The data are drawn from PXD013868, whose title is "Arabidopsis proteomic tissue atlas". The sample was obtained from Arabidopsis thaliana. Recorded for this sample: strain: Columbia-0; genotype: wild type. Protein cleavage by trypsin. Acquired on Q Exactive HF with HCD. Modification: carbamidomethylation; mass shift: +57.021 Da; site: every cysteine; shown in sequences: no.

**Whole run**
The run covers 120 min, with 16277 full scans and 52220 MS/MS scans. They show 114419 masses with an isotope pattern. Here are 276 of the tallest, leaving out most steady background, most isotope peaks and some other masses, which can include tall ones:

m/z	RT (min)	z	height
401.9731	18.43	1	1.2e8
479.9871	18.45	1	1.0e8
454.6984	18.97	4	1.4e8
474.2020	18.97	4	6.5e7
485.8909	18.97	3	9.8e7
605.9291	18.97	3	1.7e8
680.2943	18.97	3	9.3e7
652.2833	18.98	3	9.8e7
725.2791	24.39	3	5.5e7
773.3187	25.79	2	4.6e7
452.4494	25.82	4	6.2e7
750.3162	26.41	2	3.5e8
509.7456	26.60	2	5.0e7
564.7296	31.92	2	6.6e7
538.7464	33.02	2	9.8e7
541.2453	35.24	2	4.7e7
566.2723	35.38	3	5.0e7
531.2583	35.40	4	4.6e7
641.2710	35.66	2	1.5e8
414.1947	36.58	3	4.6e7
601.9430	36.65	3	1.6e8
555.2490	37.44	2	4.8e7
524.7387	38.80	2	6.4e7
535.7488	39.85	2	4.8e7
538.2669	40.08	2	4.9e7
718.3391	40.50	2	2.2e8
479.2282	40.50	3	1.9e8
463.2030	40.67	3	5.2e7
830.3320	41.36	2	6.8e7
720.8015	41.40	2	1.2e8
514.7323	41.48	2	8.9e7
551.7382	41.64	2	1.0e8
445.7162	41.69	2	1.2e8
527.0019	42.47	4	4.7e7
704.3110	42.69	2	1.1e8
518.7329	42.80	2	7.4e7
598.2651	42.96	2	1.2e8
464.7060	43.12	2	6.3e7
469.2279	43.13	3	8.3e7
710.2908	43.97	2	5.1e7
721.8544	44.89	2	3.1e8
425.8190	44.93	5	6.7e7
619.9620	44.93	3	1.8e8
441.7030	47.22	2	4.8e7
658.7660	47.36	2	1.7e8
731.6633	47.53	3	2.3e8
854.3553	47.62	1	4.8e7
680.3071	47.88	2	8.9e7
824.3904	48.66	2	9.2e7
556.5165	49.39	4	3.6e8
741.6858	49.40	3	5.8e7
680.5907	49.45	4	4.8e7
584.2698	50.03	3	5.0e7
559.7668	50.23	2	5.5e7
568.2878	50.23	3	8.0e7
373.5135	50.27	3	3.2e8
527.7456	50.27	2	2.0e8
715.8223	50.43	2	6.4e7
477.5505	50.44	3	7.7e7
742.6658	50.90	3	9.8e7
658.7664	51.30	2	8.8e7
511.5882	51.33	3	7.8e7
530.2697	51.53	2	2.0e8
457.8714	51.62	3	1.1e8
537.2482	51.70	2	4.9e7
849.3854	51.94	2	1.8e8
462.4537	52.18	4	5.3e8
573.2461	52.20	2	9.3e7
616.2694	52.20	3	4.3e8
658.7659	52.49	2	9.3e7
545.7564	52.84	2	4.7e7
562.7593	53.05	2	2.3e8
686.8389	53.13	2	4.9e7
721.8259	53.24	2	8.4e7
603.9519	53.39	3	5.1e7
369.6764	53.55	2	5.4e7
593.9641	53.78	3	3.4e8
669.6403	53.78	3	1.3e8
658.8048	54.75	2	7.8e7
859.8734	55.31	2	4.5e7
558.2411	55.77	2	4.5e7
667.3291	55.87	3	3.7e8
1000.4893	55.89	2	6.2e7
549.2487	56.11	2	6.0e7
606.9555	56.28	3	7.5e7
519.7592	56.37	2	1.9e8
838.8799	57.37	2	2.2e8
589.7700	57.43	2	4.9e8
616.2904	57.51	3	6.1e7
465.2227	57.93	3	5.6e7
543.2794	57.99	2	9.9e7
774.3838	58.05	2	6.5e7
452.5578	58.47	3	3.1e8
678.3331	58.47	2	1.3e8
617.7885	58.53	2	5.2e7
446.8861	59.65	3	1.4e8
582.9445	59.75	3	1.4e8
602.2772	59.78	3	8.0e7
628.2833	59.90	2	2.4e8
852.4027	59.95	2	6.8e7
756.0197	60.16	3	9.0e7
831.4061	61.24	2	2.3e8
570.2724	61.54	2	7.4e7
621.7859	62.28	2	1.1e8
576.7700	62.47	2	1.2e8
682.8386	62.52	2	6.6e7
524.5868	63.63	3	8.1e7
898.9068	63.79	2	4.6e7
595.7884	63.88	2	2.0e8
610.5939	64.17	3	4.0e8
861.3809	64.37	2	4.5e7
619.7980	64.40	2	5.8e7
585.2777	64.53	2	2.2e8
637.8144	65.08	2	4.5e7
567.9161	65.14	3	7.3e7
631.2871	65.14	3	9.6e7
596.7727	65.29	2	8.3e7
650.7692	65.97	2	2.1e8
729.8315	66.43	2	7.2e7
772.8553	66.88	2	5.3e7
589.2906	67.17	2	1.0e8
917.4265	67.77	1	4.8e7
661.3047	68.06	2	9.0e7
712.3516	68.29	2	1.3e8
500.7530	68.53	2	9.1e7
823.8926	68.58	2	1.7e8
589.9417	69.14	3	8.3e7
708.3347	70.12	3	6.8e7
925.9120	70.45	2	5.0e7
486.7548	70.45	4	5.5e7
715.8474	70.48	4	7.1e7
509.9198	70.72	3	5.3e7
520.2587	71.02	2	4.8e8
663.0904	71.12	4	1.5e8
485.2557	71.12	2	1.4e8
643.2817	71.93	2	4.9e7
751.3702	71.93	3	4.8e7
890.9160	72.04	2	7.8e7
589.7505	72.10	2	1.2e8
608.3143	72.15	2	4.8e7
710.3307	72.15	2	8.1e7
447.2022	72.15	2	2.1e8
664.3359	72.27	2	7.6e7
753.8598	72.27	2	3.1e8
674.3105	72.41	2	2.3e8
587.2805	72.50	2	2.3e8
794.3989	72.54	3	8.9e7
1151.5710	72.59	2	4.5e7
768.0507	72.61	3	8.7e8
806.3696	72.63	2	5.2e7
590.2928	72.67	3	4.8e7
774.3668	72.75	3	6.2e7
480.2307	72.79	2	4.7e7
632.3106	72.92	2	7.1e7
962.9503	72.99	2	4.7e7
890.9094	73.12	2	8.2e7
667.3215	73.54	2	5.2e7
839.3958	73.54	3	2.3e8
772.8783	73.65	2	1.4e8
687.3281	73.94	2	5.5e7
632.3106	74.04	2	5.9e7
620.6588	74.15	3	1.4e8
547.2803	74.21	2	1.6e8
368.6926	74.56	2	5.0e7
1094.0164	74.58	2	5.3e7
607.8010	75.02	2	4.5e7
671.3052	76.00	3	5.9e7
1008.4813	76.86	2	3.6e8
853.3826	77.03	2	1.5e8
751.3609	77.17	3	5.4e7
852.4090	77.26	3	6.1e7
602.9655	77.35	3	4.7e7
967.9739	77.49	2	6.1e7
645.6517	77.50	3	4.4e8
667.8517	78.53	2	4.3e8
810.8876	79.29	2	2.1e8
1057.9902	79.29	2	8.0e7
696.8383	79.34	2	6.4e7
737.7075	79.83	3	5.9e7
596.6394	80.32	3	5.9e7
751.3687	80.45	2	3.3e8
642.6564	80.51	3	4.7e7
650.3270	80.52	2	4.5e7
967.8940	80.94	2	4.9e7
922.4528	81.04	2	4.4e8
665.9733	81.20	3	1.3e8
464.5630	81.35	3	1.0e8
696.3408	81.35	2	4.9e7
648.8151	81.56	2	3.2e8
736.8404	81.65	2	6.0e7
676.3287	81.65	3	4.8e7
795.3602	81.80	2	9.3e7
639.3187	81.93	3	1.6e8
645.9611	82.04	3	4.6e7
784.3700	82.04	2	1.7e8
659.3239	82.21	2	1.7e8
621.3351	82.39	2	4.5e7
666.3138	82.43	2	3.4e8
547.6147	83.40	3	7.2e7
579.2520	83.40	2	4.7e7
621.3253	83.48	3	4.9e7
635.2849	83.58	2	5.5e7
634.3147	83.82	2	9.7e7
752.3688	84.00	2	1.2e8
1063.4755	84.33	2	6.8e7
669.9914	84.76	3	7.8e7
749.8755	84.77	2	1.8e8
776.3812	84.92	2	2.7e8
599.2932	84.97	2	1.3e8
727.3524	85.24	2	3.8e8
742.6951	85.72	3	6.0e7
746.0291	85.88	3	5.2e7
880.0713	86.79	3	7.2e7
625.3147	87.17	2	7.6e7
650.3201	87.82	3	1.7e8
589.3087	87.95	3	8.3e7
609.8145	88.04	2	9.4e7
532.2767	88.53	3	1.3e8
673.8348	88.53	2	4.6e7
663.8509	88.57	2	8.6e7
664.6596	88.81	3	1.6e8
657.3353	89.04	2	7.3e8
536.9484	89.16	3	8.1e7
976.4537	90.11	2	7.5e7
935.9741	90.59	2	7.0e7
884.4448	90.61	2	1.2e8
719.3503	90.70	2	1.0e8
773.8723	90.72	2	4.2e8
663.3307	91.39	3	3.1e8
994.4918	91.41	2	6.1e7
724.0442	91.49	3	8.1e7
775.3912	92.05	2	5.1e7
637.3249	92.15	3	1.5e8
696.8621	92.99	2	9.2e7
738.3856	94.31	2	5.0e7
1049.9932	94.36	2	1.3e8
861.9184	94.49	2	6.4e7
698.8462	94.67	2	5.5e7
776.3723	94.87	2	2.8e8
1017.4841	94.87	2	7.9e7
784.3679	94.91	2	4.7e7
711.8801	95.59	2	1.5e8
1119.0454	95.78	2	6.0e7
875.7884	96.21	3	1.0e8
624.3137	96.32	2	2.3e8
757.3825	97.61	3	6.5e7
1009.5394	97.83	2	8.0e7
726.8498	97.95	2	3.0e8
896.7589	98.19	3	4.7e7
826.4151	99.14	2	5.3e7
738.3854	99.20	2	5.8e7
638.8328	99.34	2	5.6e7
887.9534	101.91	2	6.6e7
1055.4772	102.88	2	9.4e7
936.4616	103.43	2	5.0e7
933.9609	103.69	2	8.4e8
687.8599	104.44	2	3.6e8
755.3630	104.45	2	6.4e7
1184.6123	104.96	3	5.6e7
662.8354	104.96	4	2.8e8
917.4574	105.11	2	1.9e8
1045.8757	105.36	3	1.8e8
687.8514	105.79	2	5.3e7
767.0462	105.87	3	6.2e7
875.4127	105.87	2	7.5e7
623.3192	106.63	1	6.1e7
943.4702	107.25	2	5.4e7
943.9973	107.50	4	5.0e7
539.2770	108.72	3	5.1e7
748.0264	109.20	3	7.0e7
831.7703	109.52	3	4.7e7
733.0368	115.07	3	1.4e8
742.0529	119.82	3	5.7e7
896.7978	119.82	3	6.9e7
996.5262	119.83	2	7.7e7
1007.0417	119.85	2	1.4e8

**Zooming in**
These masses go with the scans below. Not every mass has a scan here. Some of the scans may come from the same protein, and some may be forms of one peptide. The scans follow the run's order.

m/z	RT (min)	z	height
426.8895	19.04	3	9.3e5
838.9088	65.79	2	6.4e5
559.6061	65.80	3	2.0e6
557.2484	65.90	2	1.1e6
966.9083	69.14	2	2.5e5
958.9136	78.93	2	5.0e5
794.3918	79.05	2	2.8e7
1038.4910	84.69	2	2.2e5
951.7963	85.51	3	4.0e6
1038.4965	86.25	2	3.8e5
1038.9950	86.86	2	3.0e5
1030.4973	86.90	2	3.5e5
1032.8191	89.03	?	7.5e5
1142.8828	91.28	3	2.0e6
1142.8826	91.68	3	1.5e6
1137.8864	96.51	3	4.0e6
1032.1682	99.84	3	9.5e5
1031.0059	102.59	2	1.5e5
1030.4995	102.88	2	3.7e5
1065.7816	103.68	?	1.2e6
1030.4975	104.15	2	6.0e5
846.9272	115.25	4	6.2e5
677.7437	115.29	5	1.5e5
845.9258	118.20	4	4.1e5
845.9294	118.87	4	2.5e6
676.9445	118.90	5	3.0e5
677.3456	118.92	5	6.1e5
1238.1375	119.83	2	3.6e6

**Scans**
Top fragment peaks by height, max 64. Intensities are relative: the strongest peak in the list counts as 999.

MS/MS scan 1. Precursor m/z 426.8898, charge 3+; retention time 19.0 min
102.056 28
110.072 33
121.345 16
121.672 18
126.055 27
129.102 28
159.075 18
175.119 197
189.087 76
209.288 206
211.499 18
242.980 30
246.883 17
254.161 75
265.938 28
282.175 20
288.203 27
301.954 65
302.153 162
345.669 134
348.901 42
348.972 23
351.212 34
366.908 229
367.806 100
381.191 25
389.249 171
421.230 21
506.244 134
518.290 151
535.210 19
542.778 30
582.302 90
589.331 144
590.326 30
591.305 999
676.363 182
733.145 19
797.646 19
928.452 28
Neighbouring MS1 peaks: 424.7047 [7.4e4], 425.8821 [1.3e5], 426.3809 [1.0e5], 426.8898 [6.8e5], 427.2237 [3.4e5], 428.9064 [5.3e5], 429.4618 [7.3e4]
Peptide candidates:
1. PPRHDSAETIR (0.99)
Protein: ATPase 6, plasma membrane-type (AHA6, Q9SH76) (or a close relative)
Fragment matches: 591.305: y10²⁺, 175.119: y1, 676.363: y6, 389.249: y3, 302.153: b5²⁺, 518.290: y4, 589.331: y5, 345.669: b6²⁺, 506.244: PRHD internal, 582.302: y10-H2O²⁺, 254.161: PR internal, 351.212: b3, 110.072: imm(H), 542.778: y9²⁺, 928.452: y8, 102.056: imm(E), 288.203: y2, 381.191: b7²⁺, 159.075: SA internal

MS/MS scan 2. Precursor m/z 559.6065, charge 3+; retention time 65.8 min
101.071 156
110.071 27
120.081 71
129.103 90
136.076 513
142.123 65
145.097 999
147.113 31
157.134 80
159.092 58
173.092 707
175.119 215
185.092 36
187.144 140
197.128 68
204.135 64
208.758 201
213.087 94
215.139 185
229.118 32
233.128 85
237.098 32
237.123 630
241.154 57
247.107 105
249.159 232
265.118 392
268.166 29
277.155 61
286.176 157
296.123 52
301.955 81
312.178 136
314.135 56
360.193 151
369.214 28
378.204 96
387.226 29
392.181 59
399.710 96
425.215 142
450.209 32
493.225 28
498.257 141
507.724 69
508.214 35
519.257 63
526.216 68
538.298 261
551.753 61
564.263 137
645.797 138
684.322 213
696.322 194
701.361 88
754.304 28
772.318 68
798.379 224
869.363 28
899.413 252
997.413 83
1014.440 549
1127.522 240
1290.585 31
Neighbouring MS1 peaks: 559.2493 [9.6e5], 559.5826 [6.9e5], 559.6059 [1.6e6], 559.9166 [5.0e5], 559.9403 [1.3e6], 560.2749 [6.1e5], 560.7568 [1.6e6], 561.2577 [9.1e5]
Peptide candidates:
1. TAITYIDTNGEWHR (0.99)
Protein: ATPase 6, plasma membrane-type (AHA6, Q9SH76)
Fragment matches: 145.097: a2, 173.092: b2, 237.123: TY-CO internal, 1014.440: y8, 136.076: imm(Y), 265.118: TY internal, 899.413: y7, 1127.522: y9, 249.159: YI-CO internal, 175.119: y1, 684.322: y5, 696.322: y11²⁺, 215.139: IT internal, 286.176: b3, 360.193: ITY-H2O internal, 498.257: y3, 187.144: IT-CO internal, 645.797: y10²⁺, 564.263: y9²⁺, 312.178: y2, 247.107: TY-H2O internal, 378.204: ITY internal, 997.413: y8-NH3, 507.724: y8²⁺, 197.128: IT-H2O internal, 277.155: YI internal, 392.181: YID internal, 159.092: imm(W), 450.209: y7²⁺, 229.118: ID internal, 1290.585: y10, 268.166: b3-H2O, 387.226: b4, 369.214: b4-H2O, 110.071: imm(H)

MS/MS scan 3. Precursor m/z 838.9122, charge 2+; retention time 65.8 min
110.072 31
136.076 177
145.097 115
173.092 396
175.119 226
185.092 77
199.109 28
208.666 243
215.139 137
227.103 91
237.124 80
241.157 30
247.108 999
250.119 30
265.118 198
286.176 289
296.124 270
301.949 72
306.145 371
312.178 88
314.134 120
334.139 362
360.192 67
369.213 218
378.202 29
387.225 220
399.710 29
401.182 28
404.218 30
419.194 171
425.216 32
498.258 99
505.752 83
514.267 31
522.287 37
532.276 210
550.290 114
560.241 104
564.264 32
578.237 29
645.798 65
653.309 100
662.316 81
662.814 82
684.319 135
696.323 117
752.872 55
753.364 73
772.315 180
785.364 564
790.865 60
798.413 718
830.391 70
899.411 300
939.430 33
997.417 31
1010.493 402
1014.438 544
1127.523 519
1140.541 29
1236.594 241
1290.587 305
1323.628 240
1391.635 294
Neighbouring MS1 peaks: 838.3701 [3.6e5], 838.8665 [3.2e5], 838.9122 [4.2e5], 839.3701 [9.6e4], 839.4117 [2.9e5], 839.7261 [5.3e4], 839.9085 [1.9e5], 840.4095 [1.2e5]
Same neutral mass as scan 2, in a different charge state and at about the same time. Shared peaks include that scan's y5, y7, y8, y9, y9²⁺, y10, y10²⁺ and y11²⁺.
Peptide candidates:
1. TAITYIDTNGEWHR (0.90)
Protein: ATPase 6, plasma membrane-type (AHA6, Q9SH76)
Fragment matches: 247.108: TY-H2O internal, 1014.438: y8, 1127.523: y9, 173.092: b2, 1290.587: y10, 899.411: y7, 1391.635: y11, 286.176: b3, 175.119: y1, 387.225: b4, 369.213: b4-H2O, 532.276: b5-H2O, 265.118: TY internal, 136.076: imm(Y), 215.139: IT internal, 684.319: y5, 696.323: y11²⁺, 145.097: a2, 550.290: b5, 498.258: y3, 312.178: y2, 237.124: TY-CO internal, 830.391: p-NH3²⁺, 360.192: ITY-H2O internal, 645.798: y10²⁺, 752.872: y12²⁺, 564.264: y9²⁺, 997.417: y8-NH3, 110.072: imm(H), 378.202: ITY internal

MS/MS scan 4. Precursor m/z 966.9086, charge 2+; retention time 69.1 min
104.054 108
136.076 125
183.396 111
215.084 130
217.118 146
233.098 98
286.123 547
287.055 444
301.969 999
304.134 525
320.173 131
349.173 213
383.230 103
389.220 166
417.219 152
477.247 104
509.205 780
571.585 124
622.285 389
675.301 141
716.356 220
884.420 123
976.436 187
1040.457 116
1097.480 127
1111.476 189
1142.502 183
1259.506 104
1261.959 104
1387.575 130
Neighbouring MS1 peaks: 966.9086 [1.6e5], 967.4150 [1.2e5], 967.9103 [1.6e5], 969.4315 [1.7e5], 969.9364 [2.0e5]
Peptide candidates:
1. MTAIEEM(+15.99)AGM(+15.99)DVLCSDK (0.99)
Protein: ATPase 6, plasma membrane-type (AHA6, Q9SH76) (or a close relative)
Fragment matches: 509.205: y4, 286.123: b3-H2O, 304.134: b3, 622.285: y5, 349.173: y3, 1111.476: y10, 417.219: b4, 675.301: b6, 1387.575: y12, 215.084: b2-H2O, 1040.457: y9, 104.054: imm(M), 233.098: b2

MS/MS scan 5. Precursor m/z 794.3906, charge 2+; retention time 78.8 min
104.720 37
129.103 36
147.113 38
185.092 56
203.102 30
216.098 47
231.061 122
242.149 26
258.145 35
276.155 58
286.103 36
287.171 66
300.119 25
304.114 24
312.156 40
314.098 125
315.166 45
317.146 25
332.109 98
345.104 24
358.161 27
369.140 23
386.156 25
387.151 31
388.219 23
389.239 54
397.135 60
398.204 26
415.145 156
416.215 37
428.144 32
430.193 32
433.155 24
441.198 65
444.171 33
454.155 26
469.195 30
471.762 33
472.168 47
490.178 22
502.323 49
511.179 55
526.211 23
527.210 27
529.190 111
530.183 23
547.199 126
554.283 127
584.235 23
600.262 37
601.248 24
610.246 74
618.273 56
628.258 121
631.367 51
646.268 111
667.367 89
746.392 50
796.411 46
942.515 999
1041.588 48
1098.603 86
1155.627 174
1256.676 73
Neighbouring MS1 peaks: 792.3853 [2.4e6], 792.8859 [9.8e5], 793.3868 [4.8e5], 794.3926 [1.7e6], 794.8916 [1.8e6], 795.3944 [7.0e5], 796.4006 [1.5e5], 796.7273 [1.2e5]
Peptide candidates:
1. DDTTGGVPVDELIEK (0.99)
Protein: ATPase 6, plasma membrane-type (AHA6, Q9SH76)
Fragment matches: 942.515: y8, 1155.627: y11, 415.145: b4-H2O, 554.283: PVDEL internal, 547.199: b6, 314.098: b3-H2O, 231.061: b2, 628.258: b7-H2O, 529.190: b6-H2O, 646.268: b7, 332.109: b3, 667.367: PVDELI internal, 1098.603: y10, 1256.676: y12, 441.198: PVDE internal, 276.155: y2, 618.273: a7, 185.092: TT-H2O internal, 389.239: y3, 631.367: y5, 746.392: y6, 502.323: y4, 1041.588: y9, 472.168: b5-H2O, 216.098: TGG internal, 315.166: TGGV internal, 312.156: PVD internal, 147.113: y1, 129.103: y1-H2O, 258.145: y2-H2O, 471.762: y8²⁺, 203.102: TT internal, 358.161: DEL internal, 317.146: TTGG internal, 433.155: b4, 304.114: a3, 490.178: b5

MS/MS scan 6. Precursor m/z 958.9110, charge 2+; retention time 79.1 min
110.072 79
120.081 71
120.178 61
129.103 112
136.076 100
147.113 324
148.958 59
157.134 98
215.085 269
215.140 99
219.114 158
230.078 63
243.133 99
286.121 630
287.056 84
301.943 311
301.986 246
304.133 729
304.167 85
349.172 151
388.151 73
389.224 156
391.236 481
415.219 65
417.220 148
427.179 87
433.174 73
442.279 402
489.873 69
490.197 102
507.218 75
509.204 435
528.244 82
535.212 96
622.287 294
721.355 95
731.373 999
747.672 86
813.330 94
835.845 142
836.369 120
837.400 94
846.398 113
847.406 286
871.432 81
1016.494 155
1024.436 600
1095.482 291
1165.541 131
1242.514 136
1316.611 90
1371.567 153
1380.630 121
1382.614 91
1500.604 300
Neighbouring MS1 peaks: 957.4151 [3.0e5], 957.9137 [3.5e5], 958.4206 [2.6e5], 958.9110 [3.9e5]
Relative to scan 4, this peptide measures about 16.00 Da lighter. The peaks in common include scan 4's b3, b4, y3, y4 and y5. Shifted by that mass: scan 4's y10 to 1095.482, y12 to 1371.567.
Peptide candidates:
1. MTAIEEM(+15.99)AGMDVLCSDK (0.99)
Protein: ATPase 6, plasma membrane-type (AHA6, Q9SH76) (or a close relative)
Fragment matches: 304.133: b3, 286.121: b3-H2O, 1024.436: y9, 509.204: y4, 147.113: y1, 1500.604: y13, 622.287: y5, 1095.482: y10, 215.085: b2-H2O, 389.224: a4, 1371.567: y12, 349.172: y3, 417.220: b4, 1242.514: y11, 129.103: y1-H2O, 215.140: IE-CO internal, 243.133: IE internal, 721.355: y6, 528.244: b5-H2O, 415.219: TAIE internal

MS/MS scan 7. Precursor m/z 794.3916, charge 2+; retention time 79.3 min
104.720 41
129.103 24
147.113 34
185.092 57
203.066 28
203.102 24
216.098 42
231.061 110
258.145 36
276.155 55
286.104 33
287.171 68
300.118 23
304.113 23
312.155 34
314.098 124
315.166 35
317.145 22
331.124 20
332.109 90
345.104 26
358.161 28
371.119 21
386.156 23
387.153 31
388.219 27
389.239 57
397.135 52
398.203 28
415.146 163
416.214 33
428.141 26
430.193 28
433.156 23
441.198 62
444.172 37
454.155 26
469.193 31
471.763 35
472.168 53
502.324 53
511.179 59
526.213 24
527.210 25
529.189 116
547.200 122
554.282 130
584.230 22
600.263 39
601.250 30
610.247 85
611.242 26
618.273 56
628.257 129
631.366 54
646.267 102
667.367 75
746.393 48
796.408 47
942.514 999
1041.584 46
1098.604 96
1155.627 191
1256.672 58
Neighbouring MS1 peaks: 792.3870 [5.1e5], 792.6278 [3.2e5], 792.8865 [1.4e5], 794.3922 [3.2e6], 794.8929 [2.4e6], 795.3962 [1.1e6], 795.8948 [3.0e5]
The same precursor as scan 5. Recurring here: scan 5's y5, y6, y8, y8²⁺, y9, y10, y11 and y12.
Peptide candidates:
1. DDTTGGVPVDELIEK (0.99)
Protein: ATPase 6, plasma membrane-type (AHA6, Q9SH76)
Fragment matches: 942.514: y8, 1155.627: y11, 415.146: b4-H2O, 554.282: PVDEL internal, 628.257: b7-H2O, 314.098: b3-H2O, 547.200: b6, 529.189: b6-H2O, 231.061: b2, 646.267: b7, 1098.604: y10, 332.109: b3, 667.367: PVDELI internal, 441.198: PVDE internal, 1256.672: y12, 389.239: y3, 185.092: TT-H2O internal, 618.273: a7, 276.155: y2, 631.366: y5, 502.324: y4, 472.168: b5-H2O, 746.393: y6, 1041.584: y9, 216.098: TGG internal, 258.145: y2-H2O, 471.763: y8²⁺, 315.166: TGGV internal, 147.113: y1, 312.155: PVD internal, 358.161: DEL internal, 203.066: a2, 203.102: TT internal, 129.103: y1-H2O, 304.113: a3, 433.156: b4, 317.145: TTGG internal

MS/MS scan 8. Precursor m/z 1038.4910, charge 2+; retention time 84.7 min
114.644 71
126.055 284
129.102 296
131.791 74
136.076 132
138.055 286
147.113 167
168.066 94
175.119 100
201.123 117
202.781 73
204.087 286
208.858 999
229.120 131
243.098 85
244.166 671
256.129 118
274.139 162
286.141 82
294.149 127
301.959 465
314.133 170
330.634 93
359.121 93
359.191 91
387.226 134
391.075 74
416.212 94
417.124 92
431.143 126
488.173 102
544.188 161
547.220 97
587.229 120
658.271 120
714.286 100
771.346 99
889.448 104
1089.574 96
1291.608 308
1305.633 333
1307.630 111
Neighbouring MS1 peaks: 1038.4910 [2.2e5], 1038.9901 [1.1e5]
Peptide candidates:
1. VEN(+0.98)QDAIDTSIVNM(+15.99)LGDPK (0.75)
2. VENQ(+0.98)DAIDTSIVNM(+15.99)LGDPK (0.20)
Positional isomers that this scan does not fully resolve.
Protein: ATPase 6, plasma membrane-type (AHA6, Q9SH76)
Fragment matches, assuming the first: 244.166: y2, 1305.633: y12, 129.102: y1-H2O, 147.113: y1, 229.120: b2, 587.229: b5, 658.271: b6, 201.123: a2, 889.448: y8, 771.346: b7, 1089.574: y10, 416.212: y4, 359.121: N(+0.98)QD internal, 359.191: y3, 286.141: LGD internal

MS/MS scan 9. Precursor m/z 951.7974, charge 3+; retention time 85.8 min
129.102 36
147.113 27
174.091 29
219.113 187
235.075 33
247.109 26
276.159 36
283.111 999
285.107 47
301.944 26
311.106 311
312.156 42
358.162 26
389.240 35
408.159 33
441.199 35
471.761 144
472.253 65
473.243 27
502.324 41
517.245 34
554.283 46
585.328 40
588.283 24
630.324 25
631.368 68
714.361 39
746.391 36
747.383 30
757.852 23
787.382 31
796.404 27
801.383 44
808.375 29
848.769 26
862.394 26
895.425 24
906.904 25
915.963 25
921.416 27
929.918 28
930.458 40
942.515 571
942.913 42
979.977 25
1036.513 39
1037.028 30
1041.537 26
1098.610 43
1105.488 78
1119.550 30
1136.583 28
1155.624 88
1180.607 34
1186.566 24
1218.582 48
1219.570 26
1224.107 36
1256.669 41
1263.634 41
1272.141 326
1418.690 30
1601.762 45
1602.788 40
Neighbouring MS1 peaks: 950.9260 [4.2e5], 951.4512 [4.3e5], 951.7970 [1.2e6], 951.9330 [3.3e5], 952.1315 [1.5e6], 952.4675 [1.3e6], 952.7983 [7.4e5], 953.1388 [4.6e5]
Compared with scan 7, the neutral mass is about 1265.60 Da heavier. Shared peaks include scan 7's y4, y5, y6, y8, y8²⁺, y10, y11 and y12.
Peptide candidates:
1. M(+15.99)YPSSSLLENKDDTTGGVPVDELIEK (0.99)
Protein: ATPase 6, plasma membrane-type (AHA6, Q9SH76)
Fragment matches: 283.111: a2, 942.515: y8, 1272.141: y24²⁺, 311.106: b2, 471.761: y8²⁺, 1155.624: y11, 631.368: y5, 554.283: PVDEL internal, 1098.610: y10, 312.156: PVD internal, 1263.634: y24-NH3²⁺, 1256.669: y12, 502.324: y4, 585.328: PSSSLL internal, 930.458: p-CH4SO³⁺, 1036.513: y19²⁺, 129.102: y1-H2O, 276.159: y2, 746.391: y6, 441.199: PVDE internal, 389.240: y3, 408.159: b3, 1136.583: y21²⁺, 147.113: y1, 247.109: b2-CH4SO, 358.162: DEL internal, 906.904: b17²⁺, 979.977: y18²⁺, 895.425: b8

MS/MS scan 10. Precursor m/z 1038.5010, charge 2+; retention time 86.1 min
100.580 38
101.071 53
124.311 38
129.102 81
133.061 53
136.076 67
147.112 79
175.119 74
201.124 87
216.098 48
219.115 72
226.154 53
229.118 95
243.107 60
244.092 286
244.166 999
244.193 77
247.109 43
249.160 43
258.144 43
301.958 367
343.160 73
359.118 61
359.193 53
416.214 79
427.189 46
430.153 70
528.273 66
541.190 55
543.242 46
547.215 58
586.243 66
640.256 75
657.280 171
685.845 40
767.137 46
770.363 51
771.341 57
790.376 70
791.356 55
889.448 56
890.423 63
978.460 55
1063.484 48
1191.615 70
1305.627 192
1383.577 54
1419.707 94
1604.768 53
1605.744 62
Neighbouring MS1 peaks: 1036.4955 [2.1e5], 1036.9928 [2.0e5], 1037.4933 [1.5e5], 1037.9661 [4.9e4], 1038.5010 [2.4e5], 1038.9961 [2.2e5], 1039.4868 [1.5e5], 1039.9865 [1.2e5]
Peptide candidates:
1. VENQDAIDTSIVNM(+15.99)LGDPK selected as M+1 (0.98)
Protein: ATPase 6, plasma membrane-type (AHA6, Q9SH76)
Fragment matches: 244.166: y2, 244.092: EN internal, 1305.627: y12, 657.280: b6, 229.118: b2, 201.124: a2, 129.102: y1-H2O, 416.214: y4, 147.112: y1, 640.256: b6-NH3, 343.160: b3, 790.376: y7, 586.243: b5, 243.107: NQ internal, 889.448: y8, 1604.768: y15, 101.071: imm(Q), 359.193: y3, 226.154: y2-H2O, 770.363: b7, 216.098: EN-CO internal

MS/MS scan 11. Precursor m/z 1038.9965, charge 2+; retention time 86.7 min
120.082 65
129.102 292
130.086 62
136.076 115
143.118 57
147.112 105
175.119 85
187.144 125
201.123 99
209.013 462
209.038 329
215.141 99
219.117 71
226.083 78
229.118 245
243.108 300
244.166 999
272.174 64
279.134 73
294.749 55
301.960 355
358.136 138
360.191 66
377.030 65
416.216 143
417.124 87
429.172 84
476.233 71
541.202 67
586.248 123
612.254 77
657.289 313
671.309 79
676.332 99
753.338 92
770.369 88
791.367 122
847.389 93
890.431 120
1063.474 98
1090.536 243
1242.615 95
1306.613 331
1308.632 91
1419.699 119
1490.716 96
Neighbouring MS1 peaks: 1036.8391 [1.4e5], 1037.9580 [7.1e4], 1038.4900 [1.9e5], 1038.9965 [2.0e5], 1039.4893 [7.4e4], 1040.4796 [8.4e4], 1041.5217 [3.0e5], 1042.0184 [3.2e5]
Peptide candidates:
1. VENQDAIDTSIVN(+0.98)M(+15.99)LGDPK selected as M+1 (0.90)
Protein: ATPase 6, plasma membrane-type (AHA6, Q9SH76)
Fragment matches: 244.166: y2, 1306.613: y12, 657.289: b6, 243.108: NQ internal, 129.102: y1-H2O, 229.118: b2, 1090.536: y10, 416.216: y4, 358.136: NQD internal, 586.248: b5, 791.367: y7, 890.431: y8, 1419.699: y13, 147.112: y1, 676.332: y6, 201.123: a2, 1490.716: y14, 1242.615: y12-CH4SO, 753.338: b7-NH3, 770.369: b7, 429.172: NQDA internal, 130.086: y1-NH3

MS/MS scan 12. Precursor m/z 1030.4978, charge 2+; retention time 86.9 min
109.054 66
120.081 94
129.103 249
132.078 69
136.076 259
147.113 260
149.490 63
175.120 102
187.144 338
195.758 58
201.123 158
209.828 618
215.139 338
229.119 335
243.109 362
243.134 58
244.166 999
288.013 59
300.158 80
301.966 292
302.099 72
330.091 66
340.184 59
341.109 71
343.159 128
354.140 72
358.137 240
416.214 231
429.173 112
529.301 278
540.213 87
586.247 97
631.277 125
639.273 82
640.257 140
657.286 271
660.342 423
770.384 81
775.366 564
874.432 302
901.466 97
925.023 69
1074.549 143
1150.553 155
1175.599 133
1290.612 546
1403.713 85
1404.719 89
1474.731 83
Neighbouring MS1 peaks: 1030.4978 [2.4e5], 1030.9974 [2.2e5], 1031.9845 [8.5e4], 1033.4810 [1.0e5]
Peptide candidates:
1. VENQDAIDTSIVN(+0.98)MLGDPK (0.99)
Protein: ATPase 6, plasma membrane-type (AHA6, Q9SH76)
Fragment matches: 244.166: y2, 775.366: y7, 1290.612: y12, 660.342: y6, 243.109: NQ internal, 229.119: b2, 874.432: y8, 529.301: y5, 657.286: b6, 147.113: y1, 129.103: y1-H2O, 358.137: NQD internal, 416.214: y4, 201.123: a2, 1074.549: y10, 640.257: b6-NH3, 1175.599: y11, 343.159: b3, 429.173: NQDA internal, 586.247: b5, 1404.719: y13 isotope, 1403.713: y13, 1474.731: y14, 639.273: b6-H2O, 300.158: DAI internal

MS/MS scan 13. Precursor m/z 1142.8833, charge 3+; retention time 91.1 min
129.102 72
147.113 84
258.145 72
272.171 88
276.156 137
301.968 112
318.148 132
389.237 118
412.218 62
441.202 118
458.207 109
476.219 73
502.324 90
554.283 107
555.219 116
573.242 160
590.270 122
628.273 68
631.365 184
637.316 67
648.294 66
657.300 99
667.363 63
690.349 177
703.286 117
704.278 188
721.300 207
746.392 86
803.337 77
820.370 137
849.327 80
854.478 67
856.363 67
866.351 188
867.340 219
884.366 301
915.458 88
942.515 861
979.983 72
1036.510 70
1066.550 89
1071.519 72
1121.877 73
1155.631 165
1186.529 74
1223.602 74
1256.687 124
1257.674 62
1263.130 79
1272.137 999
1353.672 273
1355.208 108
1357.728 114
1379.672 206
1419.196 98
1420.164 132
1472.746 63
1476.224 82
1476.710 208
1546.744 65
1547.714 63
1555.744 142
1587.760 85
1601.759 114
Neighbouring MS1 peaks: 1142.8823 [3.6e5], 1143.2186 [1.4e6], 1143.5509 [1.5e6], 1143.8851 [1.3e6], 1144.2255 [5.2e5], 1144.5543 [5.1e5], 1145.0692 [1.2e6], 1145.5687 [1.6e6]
Relative to scan 9, the neutral mass is about 573.26 Da heavier. Shared peaks include that scan's y5, y6, y8, y11, y12, y18²⁺, y19²⁺ and y24²⁺. Shifted by that mass: scan 9's b2 to 884.366 (b8 here).
Peptide candidates:
1. LGM(+15.99)GTNMYPSSSLLENKDDTTGGVPVDELIEK (0.99)
Protein: ATPase 6, plasma membrane-type (AHA6, Q9SH76)
Fragment matches: 1272.137: y24²⁺, 942.515: y8, 884.366: b8, 1353.672: y25²⁺, 867.340: b8-NH3, 721.300: b7, 866.351: b8-H2O, 704.278: b7-NH3, 631.365: y5, 1155.631: y11, 573.242: b6-NH3, 276.156: y2, 820.370: b8-CH4SO, 318.148: b3, 1256.687: y12, 590.270: b6, 441.202: PVDE internal, 389.237: y3, 703.286: b7-H2O, 1357.728: y13, 458.207: b5-H2O, 554.283: PVDEL internal, 657.300: b7-CH4SO, 1419.196: y26²⁺, 502.324: y4, 915.458: y17²⁺, 746.392: y6, 1587.760: y15, 147.113: y1, 1476.224: y27²⁺, 1263.130: y24-H2O²⁺, 1223.602: y23²⁺, 476.219: b5, 258.145: y2-H2O, 129.102: y1-H2O, 979.983: y18²⁺, 1036.510: y19²⁺, 1546.744: y29-NH3²⁺, 667.363: PVDELI internal, 1472.746: y14, 412.218: b5-CH4SO

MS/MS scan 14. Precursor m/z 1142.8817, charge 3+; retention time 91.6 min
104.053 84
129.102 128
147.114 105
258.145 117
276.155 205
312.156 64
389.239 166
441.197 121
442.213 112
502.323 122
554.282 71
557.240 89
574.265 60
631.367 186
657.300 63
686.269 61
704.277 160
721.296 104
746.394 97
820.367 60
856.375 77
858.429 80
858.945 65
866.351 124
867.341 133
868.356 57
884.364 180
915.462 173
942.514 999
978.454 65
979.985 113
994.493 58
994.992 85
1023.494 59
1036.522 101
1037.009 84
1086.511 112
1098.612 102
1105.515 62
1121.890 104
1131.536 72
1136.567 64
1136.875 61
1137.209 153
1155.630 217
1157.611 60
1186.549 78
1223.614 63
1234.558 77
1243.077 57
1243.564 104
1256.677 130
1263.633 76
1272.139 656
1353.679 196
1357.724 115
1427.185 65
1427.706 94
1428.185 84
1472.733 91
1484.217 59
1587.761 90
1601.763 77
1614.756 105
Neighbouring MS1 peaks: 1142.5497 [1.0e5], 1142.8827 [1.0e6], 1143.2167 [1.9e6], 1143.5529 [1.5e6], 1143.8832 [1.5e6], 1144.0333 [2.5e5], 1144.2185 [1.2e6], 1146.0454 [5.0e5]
The same precursor as scan 13. A modification may sit on another residue here, which would move the fragments between the two sites. The peaks in common include that scan's y14, y15, y17²⁺, y18²⁺, y19²⁺, y23²⁺, y24²⁺ and y25²⁺.
Peptide candidates:
1. LGMGTNM(+15.99)YPSSSLLENKDDTTGGVPVDELIEK (0.99)
Protein: ATPase 6, plasma membrane-type (AHA6, Q9SH76)
Fragment matches: 942.514: y8, 1272.139: y24²⁺, 1155.630: y11, 276.155: y2, 1353.679: y25²⁺, 631.367: y5, 884.364: b8, 915.462: y17²⁺, 389.239: y3, 704.277: b7-NH3, 1137.209: p-NH3³⁺, 867.341: b8-NH3, 1256.677: y12, 129.102: y1-H2O, 866.351: b8-H2O, 502.323: y4, 441.197: PVDE internal, 258.145: y2-H2O, 1357.724: y13, 979.985: y18²⁺, 442.213: b5-H2O, 147.114: y1, 721.296: b7, 1098.612: y10, 1036.522: y19²⁺, 746.394: y6, 1472.733: y14, 1587.761: y15, 557.240: b6-NH3, 104.053: imm(M), 858.429: y16²⁺, 1234.558: b24-NH3²⁺, 856.375: a8, 1263.633: y24-NH3²⁺, 554.282: PVDEL internal, 1427.185: y26²⁺, 312.156: PVD internal, 1136.567: y21²⁺, 657.300: b7-CH4SO, 1223.614: y23²⁺, 1136.875: p-H2O³⁺, 820.367: b8-CH4SO, 574.265: b6, 1484.217: y27²⁺, 1243.077: b24²⁺

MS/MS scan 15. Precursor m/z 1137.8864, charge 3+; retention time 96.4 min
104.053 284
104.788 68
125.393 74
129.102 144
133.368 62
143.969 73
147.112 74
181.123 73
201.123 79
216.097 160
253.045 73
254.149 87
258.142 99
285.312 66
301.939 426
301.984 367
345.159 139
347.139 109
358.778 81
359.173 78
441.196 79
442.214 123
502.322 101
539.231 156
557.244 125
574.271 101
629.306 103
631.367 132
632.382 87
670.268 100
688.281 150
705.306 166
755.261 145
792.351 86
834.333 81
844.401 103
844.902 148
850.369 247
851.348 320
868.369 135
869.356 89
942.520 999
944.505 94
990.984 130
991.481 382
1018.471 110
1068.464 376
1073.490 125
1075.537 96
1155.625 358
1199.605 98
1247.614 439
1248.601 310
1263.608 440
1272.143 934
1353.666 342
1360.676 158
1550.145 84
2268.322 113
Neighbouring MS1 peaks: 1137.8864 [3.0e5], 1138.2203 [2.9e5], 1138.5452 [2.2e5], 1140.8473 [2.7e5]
Peptide candidates:
1. LGMGTNMYPSSSLLENKDDTTGGVPVDELIEK selected as M+1 (0.90)
Protein: ATPase 6, plasma membrane-type (AHA6, Q9SH76)
Fragment matches: 942.520: y8, 1272.143: y24²⁺, 1263.608: y24-NH3²⁺, 1155.625: y11, 1353.666: y25²⁺, 851.348: b8-NH3, 104.053: imm(M), 850.369: b8-H2O, 705.306: b7, 216.097: TN internal, 688.281: b7-NH3, 129.102: y1-H2O, 868.369: b8, 631.367: y5, 557.244: b6-NH3, 442.214: b5-H2O, 1018.471: b19-H2O²⁺, 347.139: TNM internal, 574.271: b6, 502.322: y4, 258.142: y2-H2O, 254.149: GVP internal, 441.196: PVDE internal, 201.123: SL internal, 359.173: b4, 147.112: y1

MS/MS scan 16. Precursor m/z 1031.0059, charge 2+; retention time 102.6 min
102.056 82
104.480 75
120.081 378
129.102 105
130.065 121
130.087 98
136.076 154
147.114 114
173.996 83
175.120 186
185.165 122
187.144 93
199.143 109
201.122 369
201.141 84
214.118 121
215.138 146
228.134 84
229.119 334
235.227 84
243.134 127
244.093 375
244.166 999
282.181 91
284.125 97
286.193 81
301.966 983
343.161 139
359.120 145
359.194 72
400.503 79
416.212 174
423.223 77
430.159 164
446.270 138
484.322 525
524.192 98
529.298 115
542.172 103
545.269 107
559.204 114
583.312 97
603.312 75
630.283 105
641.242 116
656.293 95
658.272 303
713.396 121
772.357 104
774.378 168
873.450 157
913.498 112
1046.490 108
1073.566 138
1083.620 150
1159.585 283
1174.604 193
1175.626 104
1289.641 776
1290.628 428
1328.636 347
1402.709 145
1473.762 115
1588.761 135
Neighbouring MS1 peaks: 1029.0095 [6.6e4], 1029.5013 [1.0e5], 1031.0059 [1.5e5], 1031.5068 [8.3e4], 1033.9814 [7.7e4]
Peptide candidates:
1. VENQ(+0.98)DAIDTSIVNMLGDPK selected as M+1 (0.65)
2. VENQDAIDTSIVNMLGDPK selected as M+2 (0.15)
3. VEN(+0.98)QDAIDTSIVNMLGDPK selected as M+1 (0.05)
The extra dalton could be deamidation or an isotope peak.
Protein: ATPase 6, plasma membrane-type (AHA6, Q9SH76)
Fragment matches, assuming the first: 244.166: y2, 1289.641: y12, 201.122: a2, 229.119: b2, 658.272: b6, 1174.604: y11, 416.212: y4, 774.378: y7, 430.159: NQ(+0.98)DA internal, 873.450: y8, 1402.709: y13, 359.120: NQ(+0.98)D internal, 343.161: b3, 1073.566: y10, 1588.761: y15, 641.242: b6-NH3, 529.298: y5, 1473.762: y14, 147.114: y1, 129.102: y1-H2O, 130.087: y1-NH3, 102.056: imm(E), 359.194: y3

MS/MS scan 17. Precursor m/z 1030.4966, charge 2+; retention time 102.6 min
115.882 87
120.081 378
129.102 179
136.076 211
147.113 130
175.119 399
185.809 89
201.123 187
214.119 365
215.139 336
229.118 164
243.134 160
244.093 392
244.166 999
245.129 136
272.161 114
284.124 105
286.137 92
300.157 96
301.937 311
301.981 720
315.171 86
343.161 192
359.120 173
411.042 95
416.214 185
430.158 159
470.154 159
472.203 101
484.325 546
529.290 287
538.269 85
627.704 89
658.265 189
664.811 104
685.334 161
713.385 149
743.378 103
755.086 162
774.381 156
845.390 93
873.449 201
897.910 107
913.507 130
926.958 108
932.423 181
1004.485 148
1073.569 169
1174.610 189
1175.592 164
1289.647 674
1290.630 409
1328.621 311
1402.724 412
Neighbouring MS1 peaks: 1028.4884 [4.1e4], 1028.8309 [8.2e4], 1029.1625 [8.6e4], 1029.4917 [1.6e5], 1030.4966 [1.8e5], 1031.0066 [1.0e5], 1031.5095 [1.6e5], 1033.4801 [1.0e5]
The same precursor as scan 12, but 16 min later. A modification may sit on another residue here, which would move the fragments between the two sites. Shared peaks include that scan's b2, b3, y1, y2 and y4.
Peptide candidates:
1. VENQ(+0.98)DAIDTSIVNMLGDPK (0.80)
2. VEN(+0.98)QDAIDTSIVNMLGDPK (0.10)
Protein: ATPase 6, plasma membrane-type (AHA6, Q9SH76)
Fragment matches, assuming the first: 244.166: y2, 1289.647: y12, 1402.724: y13, 873.449: y8, 343.161: b3, 658.265: b6, 1174.610: y11, 201.123: a2, 416.214: y4, 129.102: y1-H2O, 359.120: NQ(+0.98)D internal, 1073.569: y10, 229.118: b2, 430.158: NQ(+0.98)DA internal, 774.381: y7, 147.113: y1, 472.203: b4, 300.157: DAI internal, 286.137: LGD internal

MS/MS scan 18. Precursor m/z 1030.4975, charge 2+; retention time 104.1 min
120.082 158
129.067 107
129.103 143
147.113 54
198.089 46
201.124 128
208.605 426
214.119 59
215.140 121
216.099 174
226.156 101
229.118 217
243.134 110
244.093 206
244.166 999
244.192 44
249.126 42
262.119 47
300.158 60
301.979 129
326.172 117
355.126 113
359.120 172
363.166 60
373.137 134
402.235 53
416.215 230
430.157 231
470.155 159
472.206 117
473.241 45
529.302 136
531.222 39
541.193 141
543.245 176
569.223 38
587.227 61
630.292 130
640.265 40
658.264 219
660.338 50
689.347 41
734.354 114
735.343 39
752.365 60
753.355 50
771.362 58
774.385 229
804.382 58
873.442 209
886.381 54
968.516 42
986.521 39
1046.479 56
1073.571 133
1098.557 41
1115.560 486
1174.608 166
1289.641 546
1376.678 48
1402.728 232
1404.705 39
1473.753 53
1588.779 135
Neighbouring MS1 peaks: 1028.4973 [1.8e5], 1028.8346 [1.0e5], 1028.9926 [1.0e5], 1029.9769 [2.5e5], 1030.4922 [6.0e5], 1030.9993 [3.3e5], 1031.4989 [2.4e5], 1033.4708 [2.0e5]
The same precursor as scan 12, but 17 min later. A modification may sit on another residue here, which would move the fragments between the two sites. Shared peaks include scan 12's b2, y1, y2, y4, y5 and y6.
Peptide candidates:
1. VEN(+0.98)QDAIDTSIVNMLGDPK (0.70)
2. VENQ(+0.98)DAIDTSIVNMLGDPK (0.25)
Positional isomers that this scan does not fully resolve.
Protein: ATPase 6, plasma membrane-type (AHA6, Q9SH76)
Fragment matches, assuming the first: 244.166: y2, 1289.641: y12, 1402.728: y13, 430.157: N(+0.98)QDA internal, 416.215: y4, 774.385: y7, 658.264: b6, 229.118: b2, 873.442: y8, 244.093: N(+0.98)Q internal, 216.099: N(+0.98)Q-CO internal, 359.120: N(+0.98)QD internal, 1174.608: y11, 129.103: y1-H2O, 529.302: y5, 1588.779: y15, 373.137: EN(+0.98)Q internal, 1073.571: y10, 201.124: a2, 472.206: b4, 355.126: EN(+0.98)Q-H2O internal, 226.156: y2-H2O, 587.227: b5, 300.158: DAI internal, 214.119: VN internal, 771.362: b7, 147.113: y1, 886.381: b8, 1473.753: y14, 753.355: b7-H2O, 660.338: y6, 968.516: y9-H2O, 640.265: b6-H2O, 986.521: y9, 569.223: b5-H2O

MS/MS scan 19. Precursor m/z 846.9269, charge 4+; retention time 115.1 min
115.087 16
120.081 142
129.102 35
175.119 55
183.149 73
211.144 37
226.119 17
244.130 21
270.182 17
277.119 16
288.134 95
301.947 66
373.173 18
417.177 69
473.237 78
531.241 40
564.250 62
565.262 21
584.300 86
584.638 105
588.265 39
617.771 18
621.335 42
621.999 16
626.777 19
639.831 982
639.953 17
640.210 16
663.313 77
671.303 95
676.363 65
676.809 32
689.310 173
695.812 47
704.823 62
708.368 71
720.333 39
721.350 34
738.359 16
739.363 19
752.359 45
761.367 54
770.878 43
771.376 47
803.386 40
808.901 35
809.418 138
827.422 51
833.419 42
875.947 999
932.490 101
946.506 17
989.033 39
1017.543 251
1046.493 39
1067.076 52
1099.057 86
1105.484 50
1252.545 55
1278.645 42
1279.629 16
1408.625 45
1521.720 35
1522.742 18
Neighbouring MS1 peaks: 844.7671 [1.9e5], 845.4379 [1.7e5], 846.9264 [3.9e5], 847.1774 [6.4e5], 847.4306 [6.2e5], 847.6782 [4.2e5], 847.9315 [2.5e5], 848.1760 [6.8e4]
Peptide candidates:
1. DKESAGTPW(+3.99)EFVGLLPLFDPPRHDSAETIR (0.85)
2. something unlisted (0.15)
Protein: ATPase 6, plasma membrane-type (AHA6, Q9SH76)
Fragment matches: 875.947: y15²⁺, 639.831: y11²⁺, 1017.543: y18²⁺, 689.310: b7, 120.081: imm(F), 584.638: y15³⁺ isotope, 932.490: y16²⁺, 671.303: b7-H2O, 288.134: PW(+3.99) internal, 584.300: y15³⁺, 473.237: PLFD internal, 663.313: PW(+3.99)EFV internal, 183.149: LP-CO internal, 417.177: PW(+3.99)E internal, 676.363: y6, 704.823: b13²⁺, 175.119: y1, 1252.545: b11, 761.367: b14²⁺, 1067.076: y19²⁺, 827.422: y14²⁺, 1105.484: b10, 771.376: y13²⁺ isotope, 695.812: b13-H2O²⁺, 1408.625: b13, 752.359: b14-H2O²⁺, 770.878: y13²⁺, 1278.645: y11, 531.241: b5, 588.265: b6, 720.333: PW(+3.99)EFVG internal, 989.033: y17²⁺, 211.144: LP internal, 808.901: b15-H2O²⁺, 1521.720: b14, 244.130: b2, 626.777: b11²⁺, 617.771: b11-H2O²⁺, 373.173: b3, 1522.742: y13-H2O, 270.182: VGL internal, 226.119: b2-H2O, 621.999: y16³⁺, 277.119: EF internal

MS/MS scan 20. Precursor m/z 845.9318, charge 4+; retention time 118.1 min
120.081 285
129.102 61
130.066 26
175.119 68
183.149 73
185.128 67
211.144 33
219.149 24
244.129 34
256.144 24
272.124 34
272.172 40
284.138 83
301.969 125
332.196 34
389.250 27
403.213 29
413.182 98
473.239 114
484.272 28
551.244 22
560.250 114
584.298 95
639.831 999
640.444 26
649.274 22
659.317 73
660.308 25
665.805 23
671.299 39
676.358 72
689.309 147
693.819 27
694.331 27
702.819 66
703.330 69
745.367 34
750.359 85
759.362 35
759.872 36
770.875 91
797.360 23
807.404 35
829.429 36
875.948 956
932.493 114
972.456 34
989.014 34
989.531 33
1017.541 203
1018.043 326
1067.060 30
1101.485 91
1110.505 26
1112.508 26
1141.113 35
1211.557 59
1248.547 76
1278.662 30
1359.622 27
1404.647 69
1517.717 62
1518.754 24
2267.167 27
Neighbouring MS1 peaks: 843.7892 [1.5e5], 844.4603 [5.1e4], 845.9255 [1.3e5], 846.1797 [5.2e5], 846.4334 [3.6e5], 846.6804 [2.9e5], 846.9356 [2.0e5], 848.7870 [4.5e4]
Relative to scan 19, this peptide measures about 3.98 Da lighter. Recurring here: that scan's y11²⁺, y13²⁺, y15²⁺, y15³⁺, y16²⁺, y17²⁺, y18²⁺ and y19²⁺. Shifted by that mass, divided by the ion's charge: scan 19's b10 to 1101.485, b11 to 1248.547, b13 to 1404.647, b13²⁺ to 702.819, b14 to 1517.717.
Peptide candidates:
1. DKESAGTPWEFVGLLPLFDPPRHDSAETIR (0.90)
Protein: ATPase 6, plasma membrane-type (AHA6, Q9SH76)
Fragment matches: 639.831: y11²⁺, 875.948: y15²⁺, 1018.043: y18²⁺ isotope, 120.081: imm(F), 1017.541: y18²⁺, 689.309: b7, 560.250: PWEF internal, 473.239: PLFD internal, 932.493: y16²⁺, 413.182: PWE internal, 584.298: y15³⁺, 770.875: y13²⁺, 1101.485: b10, 750.359: b14-H2O²⁺, 284.138: PW internal, 1248.547: b11, 183.149: LP-CO internal, 659.317: PWEFV internal, 676.358: y6, 1404.647: b13, 175.119: y1, 702.819: b13²⁺, 1517.717: b14, 671.299: b7-H2O, 807.404: b15-NH3²⁺, 759.362: b14²⁺, 244.129: b2, 972.456: b9, 989.014: y17²⁺, 211.144: LP internal, 1278.662: y11, 1067.060: y19²⁺, 389.250: y3, 693.819: b13-H2O²⁺, 256.144: PW-CO internal, 665.805: b12-NH3²⁺, 551.244: b10²⁺

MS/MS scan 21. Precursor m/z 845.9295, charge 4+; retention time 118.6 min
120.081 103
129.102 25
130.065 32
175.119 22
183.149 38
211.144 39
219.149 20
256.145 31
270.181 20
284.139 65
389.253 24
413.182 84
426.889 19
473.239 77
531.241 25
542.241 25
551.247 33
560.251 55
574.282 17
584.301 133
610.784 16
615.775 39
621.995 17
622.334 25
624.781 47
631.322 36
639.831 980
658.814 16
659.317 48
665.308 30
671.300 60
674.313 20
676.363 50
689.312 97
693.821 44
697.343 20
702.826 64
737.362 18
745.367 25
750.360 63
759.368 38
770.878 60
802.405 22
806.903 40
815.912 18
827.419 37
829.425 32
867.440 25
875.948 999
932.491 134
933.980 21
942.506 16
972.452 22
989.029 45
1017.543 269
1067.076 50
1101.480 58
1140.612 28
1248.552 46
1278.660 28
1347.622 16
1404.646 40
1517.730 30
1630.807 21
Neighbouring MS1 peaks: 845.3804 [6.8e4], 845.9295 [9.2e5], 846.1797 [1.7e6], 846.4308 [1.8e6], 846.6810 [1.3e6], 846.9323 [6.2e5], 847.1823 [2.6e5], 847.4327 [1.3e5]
Same precursor as scan 20. Recurring here: scan 20's y11²⁺, y13²⁺, y15²⁺, y15³⁺, y16²⁺, y17²⁺, y18²⁺ and y19²⁺.
Peptide candidates:
1. DKESAGTPWEFVGLLPLFDPPRHDSAETIR (0.99)
Protein: ATPase 6, plasma membrane-type (AHA6, Q9SH76)
Fragment matches: 875.948: y15²⁺, 639.831: y11²⁺, 1017.543: y18²⁺, 932.491: y16²⁺, 584.301: y15³⁺, 120.081: imm(F), 689.312: b7, 413.182: PWE internal, 473.239: PLFD internal, 284.139: PW internal, 702.826: b13²⁺, 750.360: b14-H2O²⁺, 770.878: y13²⁺, 671.300: b7-H2O, 1101.480: b10, 560.251: PWEF internal, 1067.076: y19²⁺, 676.363: y6, 659.317: PWEFV internal, 624.781: b11²⁺, 1248.552: b11, 989.029: y17²⁺, 693.821: b13-H2O²⁺, 1404.646: b13, 806.903: b15-H2O²⁺, 615.775: b11-H2O²⁺, 211.144: LP internal, 183.149: LP-CO internal, 759.368: b14²⁺, 827.419: y14²⁺, 631.322: y11-NH3²⁺, 551.247: b10²⁺, 256.145: PW-CO internal, 665.308: b12-H2O²⁺, 1517.730: b14, 1278.660: y11, 1140.612: y20²⁺, 867.440: y15-NH3²⁺, 622.334: y16³⁺ isotope, 542.241: b10-H2O²⁺, 531.241: b5, 389.253: y3, 175.119: y1, 1630.807: b15, 674.313: b12²⁺, 270.181: VGL internal, 697.343: y12²⁺, 426.889: y11³⁺, 815.912: b15²⁺, 621.995: y16³⁺, 1347.622: b12

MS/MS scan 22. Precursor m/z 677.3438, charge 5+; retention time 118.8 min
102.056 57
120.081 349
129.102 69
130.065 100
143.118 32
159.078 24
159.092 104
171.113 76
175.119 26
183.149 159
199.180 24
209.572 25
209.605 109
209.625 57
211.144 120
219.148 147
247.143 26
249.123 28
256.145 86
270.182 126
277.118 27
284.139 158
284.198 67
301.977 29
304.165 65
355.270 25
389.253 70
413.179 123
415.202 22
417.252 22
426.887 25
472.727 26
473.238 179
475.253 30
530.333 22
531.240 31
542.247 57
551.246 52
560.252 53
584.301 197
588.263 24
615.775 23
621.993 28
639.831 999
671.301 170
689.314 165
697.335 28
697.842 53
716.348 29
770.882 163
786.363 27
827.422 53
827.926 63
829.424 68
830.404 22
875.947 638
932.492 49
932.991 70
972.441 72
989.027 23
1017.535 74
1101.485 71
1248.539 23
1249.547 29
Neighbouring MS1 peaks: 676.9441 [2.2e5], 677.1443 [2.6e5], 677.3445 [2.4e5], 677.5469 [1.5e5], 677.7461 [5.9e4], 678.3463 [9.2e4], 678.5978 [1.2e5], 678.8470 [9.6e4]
Peptide candidates:
1. DKESAGTPWEFVGLLPLFDPPRHDSAETIR selected as M+2 (0.99)
Protein: ATPase 6, plasma membrane-type (AHA6, Q9SH76)
Fragment matches: 639.831: y11²⁺, 875.947: y15²⁺, 120.081: imm(F), 584.301: y15³⁺, 473.238: PLFD internal, 671.301: b7-H2O, 689.314: b7, 770.882: y13²⁺, 183.149: LP-CO internal, 284.139: PW internal, 219.148: FV-CO internal, 270.182: VGL internal, 413.179: PWE internal, 211.144: LP internal, 159.092: imm(W), 256.145: PW-CO internal, 171.113: GL internal, 1017.535: y18²⁺, 972.441: b9, 1101.485: b10, 932.991: y16²⁺ isotope, 389.253: y3, 284.198: GLL internal, 304.165: FVG internal, 827.926: y14²⁺ isotope, 102.056: imm(E), 542.247: b10-H2O²⁺, 560.252: PWEF internal, 697.842: y12²⁺ isotope, 827.422: y14²⁺, 551.246: b10²⁺, 932.492: y16²⁺, 143.118: GL-CO internal, 531.240: b5, 1249.547: b11 isotope, 697.335: y12²⁺, 621.993: y16³⁺, 249.123: EF-CO internal, 786.363: b8, 277.118: EF internal, 247.143: FV internal, 175.119: y1, 426.887: y11³⁺, 159.078: SA internal, 588.263: b6, 1248.539: b11, 989.027: y17²⁺, 615.775: b11-H2O²⁺, 417.252: FVGL internal

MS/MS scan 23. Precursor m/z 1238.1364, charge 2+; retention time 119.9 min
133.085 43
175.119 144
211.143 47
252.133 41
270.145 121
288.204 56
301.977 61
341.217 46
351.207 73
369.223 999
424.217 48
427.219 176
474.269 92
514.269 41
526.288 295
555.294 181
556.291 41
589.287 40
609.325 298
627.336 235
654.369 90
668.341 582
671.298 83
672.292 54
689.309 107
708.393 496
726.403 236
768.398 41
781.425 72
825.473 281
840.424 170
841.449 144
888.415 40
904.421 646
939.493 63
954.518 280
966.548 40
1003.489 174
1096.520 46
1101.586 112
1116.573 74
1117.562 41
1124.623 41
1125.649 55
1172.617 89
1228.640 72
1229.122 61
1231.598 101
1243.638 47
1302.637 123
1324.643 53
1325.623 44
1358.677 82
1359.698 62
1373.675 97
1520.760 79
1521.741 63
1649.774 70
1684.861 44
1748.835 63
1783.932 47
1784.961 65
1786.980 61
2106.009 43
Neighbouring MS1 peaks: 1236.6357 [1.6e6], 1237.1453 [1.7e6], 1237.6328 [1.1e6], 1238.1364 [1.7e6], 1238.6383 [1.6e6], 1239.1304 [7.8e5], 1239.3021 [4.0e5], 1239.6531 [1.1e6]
Peptide candidates:
1. DKESAGTPW(+3.99)EFVGLLPLFDPPR (0.35)
2. PTEVVTVHNAPTHLMSLDTREK (0.05)
3. something unlisted (0.60)
More than one peptide fits the precursor and some of the fragments.
Protein: ATPase 6, plasma membrane-type (AHA6, Q9SH76), if the peptide is right
Fragment matches, assuming the first: 369.223: y3, 726.403: y6-H2O, 175.119: y1, 841.449: y7, 689.309: b7, 671.298: b7-H2O, 1116.573: y20²⁺, 1521.741: b14, 1229.122: p-H2O²⁺, 1786.980: y15, 672.292: b7-NH3

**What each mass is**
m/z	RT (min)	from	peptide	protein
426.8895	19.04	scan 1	PPRHDSAETIR	AHA6 (or a close relative)
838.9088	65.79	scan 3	TAITYIDTNGEWHR	AHA6
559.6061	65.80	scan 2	TAITYIDTNGEWHR	AHA6
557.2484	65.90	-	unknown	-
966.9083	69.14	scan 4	MTAIEEM(+15.99)AGM(+15.99)DVLCSDK	AHA6 (or a close relative)
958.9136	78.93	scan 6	MTAIEEM(+15.99)AGMDVLCSDK	AHA6 (or a close relative)
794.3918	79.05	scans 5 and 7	DDTTGGVPVDELIEK	AHA6
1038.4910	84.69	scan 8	VEN(+0.98)QDAIDTSIVNM(+15.99)LGDPK (site uncertain)	AHA6
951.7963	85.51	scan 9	M(+15.99)YPSSSLLENKDDTTGGVPVDELIEK	AHA6
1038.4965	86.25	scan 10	VENQDAIDTSIVNM(+15.99)LGDPK selected as M+1	AHA6
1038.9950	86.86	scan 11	VENQDAIDTSIVN(+0.98)M(+15.99)LGDPK selected as M+1	AHA6
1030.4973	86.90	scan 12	VENQDAIDTSIVN(+0.98)MLGDPK	AHA6
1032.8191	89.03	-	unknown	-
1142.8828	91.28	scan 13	LGM(+15.99)GTNMYPSSSLLENKDDTTGGVPVDELIEK	AHA6
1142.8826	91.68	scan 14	LGMGTNM(+15.99)YPSSSLLENKDDTTGGVPVDELIEK	AHA6
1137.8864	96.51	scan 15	LGMGTNMYPSSSLLENKDDTTGGVPVDELIEK selected as M+1	AHA6
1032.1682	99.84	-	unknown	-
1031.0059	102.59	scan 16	VENQ(+0.98)DAIDTSIVNMLGDPK selected as M+1 (uncertain)	AHA6
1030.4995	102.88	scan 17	VENQ(+0.98)DAIDTSIVNMLGDPK (uncertain)	AHA6
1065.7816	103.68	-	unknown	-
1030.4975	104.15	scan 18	VEN(+0.98)QDAIDTSIVNMLGDPK (site uncertain)	AHA6
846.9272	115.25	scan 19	DKESAGTPW(+3.99)EFVGLLPLFDPPRHDSAETIR	AHA6
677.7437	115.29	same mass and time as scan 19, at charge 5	DKESAGTPW(+3.99)EFVGLLPLFDPPRHDSAETIR	AHA6
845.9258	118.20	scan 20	DKESAGTPWEFVGLLPLFDPPRHDSAETIR	AHA6
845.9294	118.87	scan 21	DKESAGTPWEFVGLLPLFDPPRHDSAETIR	AHA6
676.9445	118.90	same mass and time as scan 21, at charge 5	DKESAGTPWEFVGLLPLFDPPRHDSAETIR	AHA6
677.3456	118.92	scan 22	DKESAGTPWEFVGLLPLFDPPRHDSAETIR selected as M+2	AHA6
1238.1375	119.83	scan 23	DKESAGTPW(+3.99)EFVGLLPLFDPPR (only a guess)	AHA6, if the peptide is right

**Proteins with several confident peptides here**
- Scans 1, 2, 3, 4, 5, 6, 7, 8, 9, 10, 11, 12, 13, 14, 15, 16, 17, 18, 19, 20, 21 and 22: 8 peptides of ATPase 6, plasma membrane-type (AHA6, Q9SH76). These scans cover residues 317-333, 371-389, 410-423, 472-501 and 528-559 of its 949 residues. 2 of the peptides could also come from a close relative. Scan 23 may belong here too.